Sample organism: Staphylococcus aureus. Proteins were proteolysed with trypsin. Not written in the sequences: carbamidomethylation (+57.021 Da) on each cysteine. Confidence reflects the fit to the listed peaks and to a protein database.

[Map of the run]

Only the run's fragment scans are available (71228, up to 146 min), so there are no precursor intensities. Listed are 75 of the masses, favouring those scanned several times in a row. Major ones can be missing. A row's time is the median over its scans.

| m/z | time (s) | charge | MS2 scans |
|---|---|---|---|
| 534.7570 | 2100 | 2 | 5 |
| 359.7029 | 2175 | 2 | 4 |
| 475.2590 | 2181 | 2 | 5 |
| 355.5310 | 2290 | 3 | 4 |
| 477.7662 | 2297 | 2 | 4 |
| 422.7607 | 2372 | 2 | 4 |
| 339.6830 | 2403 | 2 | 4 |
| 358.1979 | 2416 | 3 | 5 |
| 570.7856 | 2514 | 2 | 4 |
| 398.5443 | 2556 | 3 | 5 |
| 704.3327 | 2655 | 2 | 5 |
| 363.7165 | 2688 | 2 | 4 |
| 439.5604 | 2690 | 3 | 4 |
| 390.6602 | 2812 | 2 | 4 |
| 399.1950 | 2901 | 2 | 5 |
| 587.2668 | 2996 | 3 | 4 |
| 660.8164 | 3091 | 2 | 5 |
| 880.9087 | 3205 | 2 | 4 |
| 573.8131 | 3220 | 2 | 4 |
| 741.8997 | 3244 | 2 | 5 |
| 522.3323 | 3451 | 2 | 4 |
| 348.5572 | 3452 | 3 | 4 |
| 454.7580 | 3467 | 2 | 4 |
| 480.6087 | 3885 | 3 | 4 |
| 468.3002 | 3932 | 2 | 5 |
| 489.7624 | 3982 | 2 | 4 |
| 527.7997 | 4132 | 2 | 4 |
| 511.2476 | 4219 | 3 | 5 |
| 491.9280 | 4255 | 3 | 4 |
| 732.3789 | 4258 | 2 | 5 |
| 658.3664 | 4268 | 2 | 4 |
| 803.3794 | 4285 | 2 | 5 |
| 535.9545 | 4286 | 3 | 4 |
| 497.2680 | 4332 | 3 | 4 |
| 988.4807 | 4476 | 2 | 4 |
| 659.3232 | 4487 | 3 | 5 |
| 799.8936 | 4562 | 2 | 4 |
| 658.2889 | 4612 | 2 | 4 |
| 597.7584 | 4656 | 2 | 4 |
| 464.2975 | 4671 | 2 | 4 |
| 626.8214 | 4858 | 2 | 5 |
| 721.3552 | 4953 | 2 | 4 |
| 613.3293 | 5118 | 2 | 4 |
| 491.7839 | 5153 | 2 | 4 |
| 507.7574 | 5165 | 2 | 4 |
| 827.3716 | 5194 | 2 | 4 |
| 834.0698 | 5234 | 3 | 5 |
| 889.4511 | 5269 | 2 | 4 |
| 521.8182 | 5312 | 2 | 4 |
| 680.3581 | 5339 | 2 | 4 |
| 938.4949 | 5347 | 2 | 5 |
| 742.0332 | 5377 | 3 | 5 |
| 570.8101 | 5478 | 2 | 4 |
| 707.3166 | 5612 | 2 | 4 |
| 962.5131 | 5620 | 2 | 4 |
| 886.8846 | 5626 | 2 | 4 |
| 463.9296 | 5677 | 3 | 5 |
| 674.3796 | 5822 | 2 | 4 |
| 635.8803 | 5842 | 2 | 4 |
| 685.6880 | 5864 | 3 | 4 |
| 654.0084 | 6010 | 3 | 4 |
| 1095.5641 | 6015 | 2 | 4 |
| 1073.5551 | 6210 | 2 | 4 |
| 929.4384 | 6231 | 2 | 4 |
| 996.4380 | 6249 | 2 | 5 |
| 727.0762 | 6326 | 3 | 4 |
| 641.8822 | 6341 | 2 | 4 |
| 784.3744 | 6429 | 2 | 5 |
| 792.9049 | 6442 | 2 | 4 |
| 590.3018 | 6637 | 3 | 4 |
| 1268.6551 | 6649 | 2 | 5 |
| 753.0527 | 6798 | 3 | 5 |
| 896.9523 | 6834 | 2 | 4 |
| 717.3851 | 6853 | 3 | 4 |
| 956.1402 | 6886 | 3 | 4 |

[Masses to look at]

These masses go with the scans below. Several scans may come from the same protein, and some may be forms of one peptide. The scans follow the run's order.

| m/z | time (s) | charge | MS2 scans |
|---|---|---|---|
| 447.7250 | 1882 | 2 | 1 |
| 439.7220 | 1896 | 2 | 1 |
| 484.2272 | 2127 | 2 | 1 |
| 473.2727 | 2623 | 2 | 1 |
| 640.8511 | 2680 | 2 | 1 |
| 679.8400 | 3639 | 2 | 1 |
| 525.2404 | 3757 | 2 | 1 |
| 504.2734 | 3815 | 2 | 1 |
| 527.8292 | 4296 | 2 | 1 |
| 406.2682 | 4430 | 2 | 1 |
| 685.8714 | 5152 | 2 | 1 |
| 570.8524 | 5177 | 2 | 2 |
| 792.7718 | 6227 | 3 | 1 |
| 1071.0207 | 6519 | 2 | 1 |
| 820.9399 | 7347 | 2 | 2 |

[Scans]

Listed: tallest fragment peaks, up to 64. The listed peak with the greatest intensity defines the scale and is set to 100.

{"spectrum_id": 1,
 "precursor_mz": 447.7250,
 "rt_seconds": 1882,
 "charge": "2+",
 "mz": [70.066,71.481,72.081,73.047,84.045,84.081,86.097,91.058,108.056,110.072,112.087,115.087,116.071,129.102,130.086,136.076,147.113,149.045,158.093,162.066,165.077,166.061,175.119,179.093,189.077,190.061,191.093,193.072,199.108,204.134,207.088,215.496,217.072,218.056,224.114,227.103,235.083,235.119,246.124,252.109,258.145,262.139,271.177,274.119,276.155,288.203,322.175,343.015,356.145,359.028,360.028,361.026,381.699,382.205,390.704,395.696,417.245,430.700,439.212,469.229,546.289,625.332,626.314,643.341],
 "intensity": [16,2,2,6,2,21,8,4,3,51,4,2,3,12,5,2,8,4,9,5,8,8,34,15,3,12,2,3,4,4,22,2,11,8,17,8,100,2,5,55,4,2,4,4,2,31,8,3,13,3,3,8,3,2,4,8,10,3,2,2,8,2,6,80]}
Annotation: 70.066 (immonium P), 84.045 (immonium E-H2O), 86.097 (immonium L/I), 110.072 (immonium H), 112.087 (immonium R-NH3), 158.093 (y1-NH3), 175.119 (y1), 199.108 (internal PE-CO), 224.114 (a2), 227.103 (internal PE), 235.083 (b2-NH3), 235.119 (internal HP), 252.109 (b2), 271.177 (y2-NH3), 288.203 (y2), 322.175 (y5^2), 356.145 (internal PEE), 381.699 (y6-H2O^2), 390.704 (y6^2), 417.245 (y3), 439.212 (p-NH3^2), 469.229 (internal PEEL), 546.289 (y4), 625.332 (y5-H2O), 626.314 (y5-NH3), 643.341 (y5)
Proposed peptide: NHPEELR (confidence 0.99)
From: Cell division protein FtsK (ACR79_02015, A0A1S5ZD33)

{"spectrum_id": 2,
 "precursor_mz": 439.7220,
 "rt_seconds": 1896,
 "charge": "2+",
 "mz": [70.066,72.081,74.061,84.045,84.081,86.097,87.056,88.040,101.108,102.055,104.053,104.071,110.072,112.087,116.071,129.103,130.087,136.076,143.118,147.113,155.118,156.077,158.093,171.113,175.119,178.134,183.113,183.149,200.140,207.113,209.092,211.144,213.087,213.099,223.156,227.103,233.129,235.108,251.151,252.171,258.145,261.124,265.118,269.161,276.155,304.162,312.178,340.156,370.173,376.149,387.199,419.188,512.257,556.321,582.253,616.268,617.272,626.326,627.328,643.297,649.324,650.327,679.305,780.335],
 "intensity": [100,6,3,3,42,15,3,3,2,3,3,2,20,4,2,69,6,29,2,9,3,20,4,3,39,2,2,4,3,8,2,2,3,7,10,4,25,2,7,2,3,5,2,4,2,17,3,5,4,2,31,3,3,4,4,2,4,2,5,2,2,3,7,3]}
Annotation: 70.066 (immonium P), 84.045 (immonium E-H2O), 84.081 (immonium K-NH3), 88.040 (immonium D), 101.108 (a1), 102.055 (immonium E), 112.087 (immonium R-NH3), 136.076 (immonium Y), 158.093 (y1-NH3), 175.119 (y1), 183.113 (b2-NH3), 200.140 (b2), 304.162 (y2), 340.156 (y5^2), 376.149 (internal PYD), 419.188 (y3), 582.253 (y4), 679.305 (y5)
Proposed peptide: KAPYDER (confidence 0.99)
From: Cell division protein FtsK (ACR79_02015, A0A1S5ZD33)

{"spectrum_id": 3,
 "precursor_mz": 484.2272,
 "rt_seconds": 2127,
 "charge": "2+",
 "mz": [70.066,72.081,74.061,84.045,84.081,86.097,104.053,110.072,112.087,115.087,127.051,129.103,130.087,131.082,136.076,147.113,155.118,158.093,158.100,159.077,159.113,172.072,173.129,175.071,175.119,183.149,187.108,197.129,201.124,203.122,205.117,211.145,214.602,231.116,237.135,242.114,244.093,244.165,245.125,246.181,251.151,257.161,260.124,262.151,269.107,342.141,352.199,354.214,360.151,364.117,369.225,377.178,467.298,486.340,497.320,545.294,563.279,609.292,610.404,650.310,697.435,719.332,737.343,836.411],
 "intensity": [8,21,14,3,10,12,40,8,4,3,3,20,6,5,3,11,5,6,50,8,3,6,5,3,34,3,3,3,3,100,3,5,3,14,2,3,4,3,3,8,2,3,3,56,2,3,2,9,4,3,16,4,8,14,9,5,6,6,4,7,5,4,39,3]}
Annotation: 72.081 (immonium V), 104.053 (immonium M), 112.087 (immonium R-NH3), 158.093 (y1-NH3), 159.113 (internal VS-CO), 175.071 (internal SS), 175.119 (y1), 187.108 (internal VS), 203.122 (a2), 231.116 (b2), 245.125 (y2-NH3), 262.151 (y2), 360.151 (y3-NH3), 377.178 (y3), 563.279 (y5), 650.310 (y6), 719.332 (y7-H2O), 737.343 (y7), 836.411 (y8)
Proposed peptide: MVSSSVDSR (confidence 0.99)
From: Cell division protein FtsK (ACR79_02015, A0A1S5ZD33)

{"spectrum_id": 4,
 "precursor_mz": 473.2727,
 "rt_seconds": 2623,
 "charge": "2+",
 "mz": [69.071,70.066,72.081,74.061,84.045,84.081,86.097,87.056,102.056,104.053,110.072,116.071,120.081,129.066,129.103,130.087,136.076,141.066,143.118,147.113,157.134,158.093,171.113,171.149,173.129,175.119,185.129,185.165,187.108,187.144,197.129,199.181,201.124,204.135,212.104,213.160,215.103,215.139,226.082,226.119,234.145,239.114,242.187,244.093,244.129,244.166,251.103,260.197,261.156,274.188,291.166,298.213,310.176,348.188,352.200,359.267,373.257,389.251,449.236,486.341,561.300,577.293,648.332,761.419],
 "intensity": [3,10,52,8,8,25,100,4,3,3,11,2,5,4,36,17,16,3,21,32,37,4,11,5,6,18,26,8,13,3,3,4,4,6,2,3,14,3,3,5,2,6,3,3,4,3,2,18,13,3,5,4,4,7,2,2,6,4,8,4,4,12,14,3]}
Annotation: 74.061 (immonium T), 84.081 (immonium K-NH3), 86.097 (immonium L/I), 129.066 (internal AG), 129.103 (y1-H2O), 130.087 (y1-NH3), 147.113 (y1), 157.134 (a2), 185.129 (b2), 187.108 (y2-NH3), 204.135 (y2), 291.166 (y3), 298.213 (b3), 348.188 (y4), 449.236 (y5), 577.293 (y7), 648.332 (y8), 761.419 (y9)
Proposed peptide: ALIAGATGSGK (confidence 0.99)
From: Cell division protein FtsK (ACR79_02015, A0A1S5ZD33)

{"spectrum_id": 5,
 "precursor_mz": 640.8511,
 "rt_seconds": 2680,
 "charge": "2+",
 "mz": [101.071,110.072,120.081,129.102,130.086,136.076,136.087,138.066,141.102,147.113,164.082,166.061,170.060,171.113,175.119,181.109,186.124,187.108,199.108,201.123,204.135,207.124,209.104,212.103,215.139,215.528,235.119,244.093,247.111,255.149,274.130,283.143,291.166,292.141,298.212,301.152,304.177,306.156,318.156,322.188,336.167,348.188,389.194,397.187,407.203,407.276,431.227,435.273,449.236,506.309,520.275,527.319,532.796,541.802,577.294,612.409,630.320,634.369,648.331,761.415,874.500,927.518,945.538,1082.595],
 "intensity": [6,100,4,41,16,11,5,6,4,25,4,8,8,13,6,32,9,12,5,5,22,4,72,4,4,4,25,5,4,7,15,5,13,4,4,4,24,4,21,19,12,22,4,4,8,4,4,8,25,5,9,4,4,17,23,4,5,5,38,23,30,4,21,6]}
Relative to scan 4, the neutral mass is about 335.16 Da heavier. Shared peaks include that scan's y1, y2, y3, y4, y5, y7, y8 and y9.
Annotation: 110.072 (immonium H), 129.102 (y1-H2O), 130.086 (y1-NH3), 147.113 (y1), 171.113 (a2), 181.109 (internal HA-CO), 186.124 (y2-H2O), 187.108 (y2-NH3), 199.108 (b2), 204.135 (y2), 207.124 (internal PH-CO), 209.104 (internal HA), 235.119 (internal PH), 291.166 (y3), 298.212 (internal ALI), 301.152 (internal AGAT), 306.156 (internal PHA), 318.156 (b3-H2O), 322.188 (internal HAL), 336.167 (b3), 348.188 (y4), 389.194 (b4-H2O), 407.203 (b4), 431.227 (y5-H2O), 435.273 (internal HALI), 449.236 (y5), 520.275 (y6), 532.796 (y12-H2O^2), 541.802 (y12^2), 577.294 (y7), 630.320 (y8-H2O), 648.331 (y8), 761.415 (y9), 874.500 (y10), 927.518 (y11-H2O), 945.538 (y11), 1082.595 (y12)
Proposed peptide: TPHALIAGATGSGK (confidence 0.99)
From: Cell division protein FtsK (ACR79_02015, A0A1S5ZD33)

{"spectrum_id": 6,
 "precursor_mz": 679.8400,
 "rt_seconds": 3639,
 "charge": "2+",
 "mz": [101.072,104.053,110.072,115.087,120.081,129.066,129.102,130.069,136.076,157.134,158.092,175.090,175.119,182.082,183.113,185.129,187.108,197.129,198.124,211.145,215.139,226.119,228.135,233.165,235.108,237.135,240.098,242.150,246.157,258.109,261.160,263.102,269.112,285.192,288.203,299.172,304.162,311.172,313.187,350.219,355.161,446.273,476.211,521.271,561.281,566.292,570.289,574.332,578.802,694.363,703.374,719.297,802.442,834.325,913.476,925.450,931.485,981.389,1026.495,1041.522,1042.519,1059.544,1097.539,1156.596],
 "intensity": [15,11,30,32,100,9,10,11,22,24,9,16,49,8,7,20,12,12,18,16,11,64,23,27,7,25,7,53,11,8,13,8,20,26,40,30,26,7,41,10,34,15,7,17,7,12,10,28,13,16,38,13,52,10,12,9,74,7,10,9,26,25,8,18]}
Annotation: 101.072 (immonium Q), 104.053 (immonium M), 158.092 (y1-NH3), 175.090 (a2), 175.119 (y1), 246.157 (y2), 355.161 (internal PQE), 446.273 (y4), 521.271 (y9-H2O^2), 570.289 (y10-NH3^2), 574.332 (y5), 578.802 (y10^2), 703.374 (y6), 802.442 (y7), 913.476 (y8-H2O), 931.485 (y8), 1042.519 (y9-NH3), 1059.544 (y9), 1156.596 (y10)
Proposed peptide: MAPQEVEQSIAR (confidence 0.99)
From: Cell division protein FtsK (ACR79_02015, A0A1S5ZD33)

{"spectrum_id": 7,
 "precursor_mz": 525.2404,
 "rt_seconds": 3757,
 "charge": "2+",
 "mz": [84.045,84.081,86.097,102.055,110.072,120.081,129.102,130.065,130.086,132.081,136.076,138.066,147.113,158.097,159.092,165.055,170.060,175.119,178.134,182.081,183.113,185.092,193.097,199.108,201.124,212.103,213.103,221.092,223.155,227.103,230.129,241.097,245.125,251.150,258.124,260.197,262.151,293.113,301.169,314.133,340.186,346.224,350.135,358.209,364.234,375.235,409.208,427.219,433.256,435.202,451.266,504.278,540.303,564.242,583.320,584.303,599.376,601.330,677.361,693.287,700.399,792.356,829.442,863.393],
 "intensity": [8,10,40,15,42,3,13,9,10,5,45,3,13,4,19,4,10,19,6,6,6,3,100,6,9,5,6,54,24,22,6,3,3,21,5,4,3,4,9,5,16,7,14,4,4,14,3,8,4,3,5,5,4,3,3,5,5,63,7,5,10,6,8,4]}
Annotation: 84.045 (immonium E-H2O), 102.055 (immonium E), 159.092 (immonium W), 175.119 (y1), 230.129 (a2), 258.124 (b2), 435.202 (y3), 564.242 (y4), 693.287 (y5), 792.356 (y6), 863.393 (y7)
Proposed peptide: WAVEEMER (confidence 0.90)
From: Cell division protein FtsK (ACR79_02015, A0A1S5ZD33)
Probable second peptide in the scan: GYEVPELSR, 2+, precursor 525.27. Ions: 221.092 (b2), 262.151 (y2), 350.135 (b3), 375.235 (y3), 504.278 (y4), 601.330 (y5), 700.399 (y6), 829.442 (y7)

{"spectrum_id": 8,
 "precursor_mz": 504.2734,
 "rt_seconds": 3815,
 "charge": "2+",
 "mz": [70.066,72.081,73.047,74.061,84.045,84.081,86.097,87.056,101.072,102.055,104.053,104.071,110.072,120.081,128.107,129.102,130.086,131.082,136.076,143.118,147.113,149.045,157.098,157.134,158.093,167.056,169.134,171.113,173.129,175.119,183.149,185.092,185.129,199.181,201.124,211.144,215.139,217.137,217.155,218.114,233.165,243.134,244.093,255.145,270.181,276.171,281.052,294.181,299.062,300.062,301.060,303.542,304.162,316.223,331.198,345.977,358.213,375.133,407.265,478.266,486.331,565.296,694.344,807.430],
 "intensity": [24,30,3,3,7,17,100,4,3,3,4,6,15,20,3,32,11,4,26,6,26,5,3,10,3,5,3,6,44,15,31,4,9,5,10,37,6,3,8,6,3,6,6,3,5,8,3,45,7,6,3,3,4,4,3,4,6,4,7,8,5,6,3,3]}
Annotation: 70.066 (immonium P), 84.045 (immonium E-H2O), 84.081 (immonium K-NH3), 86.097 (immonium L/I), 102.055 (immonium E), 120.081 (immonium F), 129.102 (y1-H2O), 130.086 (y1-NH3), 147.113 (y1), 157.098 (internal SP-CO), 173.129 (a2), 185.092 (internal SP), 201.124 (b2), 215.139 (internal IE-CO), 243.134 (internal IE), 276.171 (y2-H2O), 294.181 (y2), 478.266 (y4), 565.296 (y5), 694.344 (y6), 807.430 (y7)
Proposed peptide: SIIESPSFK (confidence 0.99)
From: Cell division protein FtsK (ACR79_02015, A0A1S5ZD33)

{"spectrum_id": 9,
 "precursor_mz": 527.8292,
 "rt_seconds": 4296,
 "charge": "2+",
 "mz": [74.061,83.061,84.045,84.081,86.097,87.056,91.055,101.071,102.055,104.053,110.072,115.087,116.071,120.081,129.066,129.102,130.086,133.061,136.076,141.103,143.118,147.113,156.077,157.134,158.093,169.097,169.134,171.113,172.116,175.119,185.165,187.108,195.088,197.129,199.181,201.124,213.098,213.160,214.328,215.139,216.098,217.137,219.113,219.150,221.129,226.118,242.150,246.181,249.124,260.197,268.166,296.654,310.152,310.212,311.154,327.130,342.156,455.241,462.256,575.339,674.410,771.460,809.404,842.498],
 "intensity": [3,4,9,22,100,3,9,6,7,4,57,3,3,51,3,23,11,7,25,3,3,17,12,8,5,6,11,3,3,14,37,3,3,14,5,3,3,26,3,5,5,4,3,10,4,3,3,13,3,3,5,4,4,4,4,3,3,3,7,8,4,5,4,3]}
Annotation: 74.061 (immonium T), 84.081 (immonium K-NH3), 86.097 (immonium L/I), 129.102 (y1-H2O), 130.086 (y1-NH3), 147.113 (y1), 185.165 (a2), 213.160 (b2), 246.181 (y2), 268.166 (internal VAP), 310.212 (internal PVI), 462.256 (y4), 575.339 (y5), 674.410 (y6), 771.460 (y7), 842.498 (y8)
Proposed peptide: LVAPVITDVK (confidence 0.99)
From: Cell division protein FtsK (ACR79_02015, A0A1S5ZD33)

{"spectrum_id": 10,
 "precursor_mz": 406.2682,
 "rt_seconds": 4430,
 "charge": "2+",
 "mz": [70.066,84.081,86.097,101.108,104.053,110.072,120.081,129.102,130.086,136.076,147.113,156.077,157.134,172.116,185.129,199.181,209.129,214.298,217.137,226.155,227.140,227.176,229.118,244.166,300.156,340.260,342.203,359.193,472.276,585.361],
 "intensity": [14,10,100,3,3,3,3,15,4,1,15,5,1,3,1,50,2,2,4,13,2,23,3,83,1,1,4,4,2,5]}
Annotation: 70.066 (immonium P), 84.081 (immonium K-NH3), 86.097 (immonium L/I), 101.108 (immonium K), 129.102 (y1-H2O), 130.086 (y1-NH3), 147.113 (y1), 199.181 (a2), 226.155 (y2-H2O), 227.140 (y2-NH3), 227.176 (b2), 229.118 (internal ID), 244.166 (y2), 340.260 (b3), 342.203 (internal LID), 359.193 (y3), 472.276 (y4), 585.361 (y5)
Proposed peptide: LLLIDPK (confidence 0.99)
From: Cell division protein FtsK (ACR79_02015, A0A1S5ZD33)

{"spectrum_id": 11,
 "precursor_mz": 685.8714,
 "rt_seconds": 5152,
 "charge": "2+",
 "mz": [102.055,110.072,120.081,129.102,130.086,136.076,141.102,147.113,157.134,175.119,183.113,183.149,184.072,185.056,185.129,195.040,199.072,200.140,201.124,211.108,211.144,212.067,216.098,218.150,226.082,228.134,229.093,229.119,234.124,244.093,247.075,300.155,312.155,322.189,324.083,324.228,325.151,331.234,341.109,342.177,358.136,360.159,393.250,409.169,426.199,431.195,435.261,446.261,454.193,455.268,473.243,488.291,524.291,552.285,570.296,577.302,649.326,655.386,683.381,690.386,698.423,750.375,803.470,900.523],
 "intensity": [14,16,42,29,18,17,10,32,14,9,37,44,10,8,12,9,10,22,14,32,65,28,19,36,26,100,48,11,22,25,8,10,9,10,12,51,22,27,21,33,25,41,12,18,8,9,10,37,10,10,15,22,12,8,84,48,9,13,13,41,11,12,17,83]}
Annotation: 102.055 (immonium E), 129.102 (y1-H2O), 130.086 (y1-NH3), 147.113 (y1), 200.140 (a2), 201.124 (y2-NH3), 211.108 (b2-NH3), 218.150 (y2), 228.134 (b2), 300.155 (internal DIA), 324.228 (internal PLL), 325.151 (b3-NH3), 331.234 (y3), 342.177 (b3), 358.136 (internal NNE), 360.159 (internal LMD), 431.195 (internal MDIA), 446.261 (y4), 454.193 (b4-NH3), 455.268 (internal PLLM), 473.243 (internal LLMD), 570.296 (internal PLLMD), 577.302 (y5), 683.381 (internal PLLMDI), 690.386 (y6), 803.470 (y7), 900.523 (y8)
Proposed peptide: INNEPLLMDIAK (confidence 0.99)
From: Cell division protein FtsK (ACR79_02015, A0A1S5ZD33)

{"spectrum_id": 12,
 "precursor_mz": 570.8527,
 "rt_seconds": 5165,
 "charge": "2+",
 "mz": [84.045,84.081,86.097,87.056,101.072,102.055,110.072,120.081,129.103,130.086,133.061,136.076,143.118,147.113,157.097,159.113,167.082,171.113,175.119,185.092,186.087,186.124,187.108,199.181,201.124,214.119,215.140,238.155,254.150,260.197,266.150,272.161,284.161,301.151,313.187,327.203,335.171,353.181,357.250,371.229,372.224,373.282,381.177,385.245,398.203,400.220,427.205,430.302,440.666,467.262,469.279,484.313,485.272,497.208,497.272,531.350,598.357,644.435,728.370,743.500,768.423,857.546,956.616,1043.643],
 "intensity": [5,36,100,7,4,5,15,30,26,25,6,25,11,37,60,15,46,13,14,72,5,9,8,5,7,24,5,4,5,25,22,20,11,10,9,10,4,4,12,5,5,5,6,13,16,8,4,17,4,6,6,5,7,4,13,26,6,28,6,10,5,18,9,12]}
Annotation: 84.081 (immonium K-NH3), 86.097 (immonium L/I), 87.056 (immonium N), 129.103 (y1-H2O), 130.086 (y1-NH3), 143.118 (internal GL-CO), 147.113 (y1), 157.097 (a2), 159.113 (internal SV-CO), 167.082 (b2-H2O), 171.113 (internal GL), 185.092 (b2), 186.124 (internal VN-CO), 187.108 (internal SV), 214.119 (internal VN), 215.140 (internal IT), 254.150 (internal ITG-H2O), 260.197 (y2), 266.150 (b3-H2O), 272.161 (internal ITG), 284.161 (b3), 301.151 (internal SVN), 313.187 (internal VNV), 327.203 (internal NVI), 371.229 (internal VITG), 373.282 (y3), 381.177 (b4-NH3), 385.245 (internal ITGL), 398.203 (b4), 400.220 (internal SVNV), 430.302 (y4), 469.279 (a5), 497.272 (b5), 531.350 (y5), 644.435 (y6), 743.500 (y7), 768.423 (b8), 857.546 (y8), 956.616 (y9), 1043.643 (y10)
Proposed peptide: PSVNVITGLIK (confidence 0.99)
From: Cell division protein FtsK (ACR79_02015, A0A1S5ZD33)

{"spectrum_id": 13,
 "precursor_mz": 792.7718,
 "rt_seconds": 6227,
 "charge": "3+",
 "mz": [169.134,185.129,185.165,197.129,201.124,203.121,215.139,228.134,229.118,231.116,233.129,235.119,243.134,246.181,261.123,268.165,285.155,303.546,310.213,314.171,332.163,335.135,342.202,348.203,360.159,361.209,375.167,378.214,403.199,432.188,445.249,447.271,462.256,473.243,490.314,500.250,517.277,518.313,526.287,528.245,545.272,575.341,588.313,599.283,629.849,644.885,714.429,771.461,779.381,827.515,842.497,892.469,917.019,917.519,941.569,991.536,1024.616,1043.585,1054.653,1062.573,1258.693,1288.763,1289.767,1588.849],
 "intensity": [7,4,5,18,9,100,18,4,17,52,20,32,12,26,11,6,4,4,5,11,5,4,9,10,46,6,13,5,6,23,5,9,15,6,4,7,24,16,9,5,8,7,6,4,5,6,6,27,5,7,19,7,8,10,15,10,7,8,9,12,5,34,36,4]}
Relative to scan 9, this peptide measures about 1321.65 Da heavier. The peaks in common include that scan's y2, y4, y5, y7 and y8.
Annotation: 169.134 (internal PV-CO), 185.129 (internal LA), 197.129 (internal PV), 201.124 (internal VE-CO), 203.121 (a2), 215.139 (internal IT), 229.118 (internal VE), 231.116 (b2), 233.129 (internal PY-CO), 235.119 (internal PH), 243.134 (internal EL), 246.181 (y2), 261.123 (internal PY), 268.165 (internal GLP), 285.155 (internal NGL), 310.213 (internal PVI), 314.171 (internal ELA), 332.163 (a3), 335.135 (internal YNG), 342.202 (internal VEL), 348.203 (internal LPH), 360.159 (b3), 361.209 (y3), 375.167 (internal PYN), 432.188 (internal PYNG), 445.249 (a4), 447.271 (internal PHLV), 462.256 (y4), 473.243 (b4), 518.313 (internal PHLVA), 526.287 (internal PVITD), 545.272 (internal PYNGL), 575.341 (y5), 644.885 (y12^2), 771.461 (y7), 842.497 (y8), 917.019 (y17^2), 917.519 (y17^2 13C), 941.569 (y9), 1054.653 (y10), 1288.763 (y12), 1289.767 (y12 13C)
Proposed peptide: MVELAPYNGLPHLVAPVITDVK (confidence 0.99)
From: Cell division protein FtsK (ACR79_02015, A0A1S5ZD33)

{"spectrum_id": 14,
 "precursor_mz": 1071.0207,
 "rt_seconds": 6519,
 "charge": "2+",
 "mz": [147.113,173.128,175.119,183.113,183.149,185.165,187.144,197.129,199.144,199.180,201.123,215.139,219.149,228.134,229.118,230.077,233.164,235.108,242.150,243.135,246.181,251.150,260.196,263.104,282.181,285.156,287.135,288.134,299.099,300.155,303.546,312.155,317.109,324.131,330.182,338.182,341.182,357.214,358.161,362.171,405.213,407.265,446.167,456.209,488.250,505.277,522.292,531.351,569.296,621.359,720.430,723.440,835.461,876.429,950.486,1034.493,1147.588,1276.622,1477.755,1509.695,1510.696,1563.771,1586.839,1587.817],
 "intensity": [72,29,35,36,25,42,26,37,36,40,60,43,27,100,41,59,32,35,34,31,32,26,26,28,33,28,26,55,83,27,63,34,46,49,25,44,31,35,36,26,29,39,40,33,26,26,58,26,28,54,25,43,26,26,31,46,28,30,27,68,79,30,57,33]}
Annotation: 147.113 (y1), 228.134 (b2), 260.196 (y2), 285.156 (b3), 287.135 (internal QGT), 358.161 (internal DEI), 362.171 (internal VDF), 405.213 (internal GTFV), 407.265 (y3), 522.292 (y4), 621.359 (y5), 720.430 (y6), 835.461 (y7), 950.486 (y8), 1509.695 (y13), 1510.696 (y13 13C)
Proposed peptide: VQGTFVSDDEIDDVVDFIK (confidence 0.99)
From: Cell division protein FtsK (ACR79_02015, A0A1S5ZD33)

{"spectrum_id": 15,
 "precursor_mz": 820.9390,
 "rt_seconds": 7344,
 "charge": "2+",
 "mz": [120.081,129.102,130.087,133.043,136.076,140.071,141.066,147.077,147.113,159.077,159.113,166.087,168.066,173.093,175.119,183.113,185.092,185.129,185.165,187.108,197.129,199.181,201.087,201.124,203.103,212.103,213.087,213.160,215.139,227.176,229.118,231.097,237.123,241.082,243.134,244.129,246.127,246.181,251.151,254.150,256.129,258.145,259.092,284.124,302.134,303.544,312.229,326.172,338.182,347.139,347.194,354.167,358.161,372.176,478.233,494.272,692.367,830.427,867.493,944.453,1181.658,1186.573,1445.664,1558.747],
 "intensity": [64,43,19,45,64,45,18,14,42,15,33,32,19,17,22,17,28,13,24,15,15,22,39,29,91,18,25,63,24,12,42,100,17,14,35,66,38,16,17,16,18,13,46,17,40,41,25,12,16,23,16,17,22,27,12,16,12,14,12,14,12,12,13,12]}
Annotation: 129.102 (y1-H2O), 130.087 (y1-NH3), 133.043 (immonium C(cam)), 136.076 (immonium Y), 147.113 (y1), 159.113 (a2), 187.108 (b2), 347.139 (b3), 867.493 (y7), 1181.658 (y10)
Proposed peptide: SVCINSILMSLLYK (confidence 0.90)
From: Cell division protein FtsK (ACR79_02015, A0A1S5ZD33)
Probable second peptide in the scan: TEAEVEELLEELEDHLTMAEK, 3+, precursor 820.06. Ions: 231.097 (b2), 302.134 (b3), 347.194 (y3), 478.233 (y4), 692.367 (y6), 944.453 (y8), 1186.573 (y10)

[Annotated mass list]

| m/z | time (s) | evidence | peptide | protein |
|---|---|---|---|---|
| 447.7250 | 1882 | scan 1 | NHPEELR | Cell division protein FtsK (A0A1S5ZD33) |
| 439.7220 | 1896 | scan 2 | KAPYDER | Cell division protein FtsK (A0A1S5ZD33) |
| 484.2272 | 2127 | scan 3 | MVSSSVDSR | Cell division protein FtsK (A0A1S5ZD33) |
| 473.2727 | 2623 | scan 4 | ALIAGATGSGK | Cell division protein FtsK (A0A1S5ZD33) |
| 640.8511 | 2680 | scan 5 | TPHALIAGATGSGK | Cell division protein FtsK (A0A1S5ZD33) |
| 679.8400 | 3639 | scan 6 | MAPQEVEQSIAR | Cell division protein FtsK (A0A1S5ZD33) |
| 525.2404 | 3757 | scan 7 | WAVEEMER | Cell division protein FtsK (A0A1S5ZD33) |
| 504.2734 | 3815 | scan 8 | SIIESPSFK | Cell division protein FtsK (A0A1S5ZD33) |
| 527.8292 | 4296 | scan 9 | LVAPVITDVK | Cell division protein FtsK (A0A1S5ZD33) |
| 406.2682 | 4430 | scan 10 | LLLIDPK | Cell division protein FtsK (A0A1S5ZD33) |
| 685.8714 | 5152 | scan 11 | INNEPLLMDIAK | Cell division protein FtsK (A0A1S5ZD33) |
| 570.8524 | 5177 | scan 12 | PSVNVITGLIK | Cell division protein FtsK (A0A1S5ZD33) |
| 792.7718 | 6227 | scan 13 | MVELAPYNGLPHLVAPVITDVK | Cell division protein FtsK (A0A1S5ZD33) |
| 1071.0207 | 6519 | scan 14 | VQGTFVSDDEIDDVVDFIK | Cell division protein FtsK (A0A1S5ZD33) |
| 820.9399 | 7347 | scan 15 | SVCINSILMSLLYK | Cell division protein FtsK (A0A1S5ZD33) |

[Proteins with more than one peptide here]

- Scans 1, 2, 3, 4, 5, 6, 7, 8, 9, 10, 11, 12, 13, 14 and 15: 15 peptides of Cell division protein FtsK (ACR79_02015, A0A1S5ZD33). These scans cover residues 924-932, 946-1021, 1029-1036, 1055-1061, 1078-1089, 1108-1118, 1128-1136 and 1166-1184 of its 1274 residues.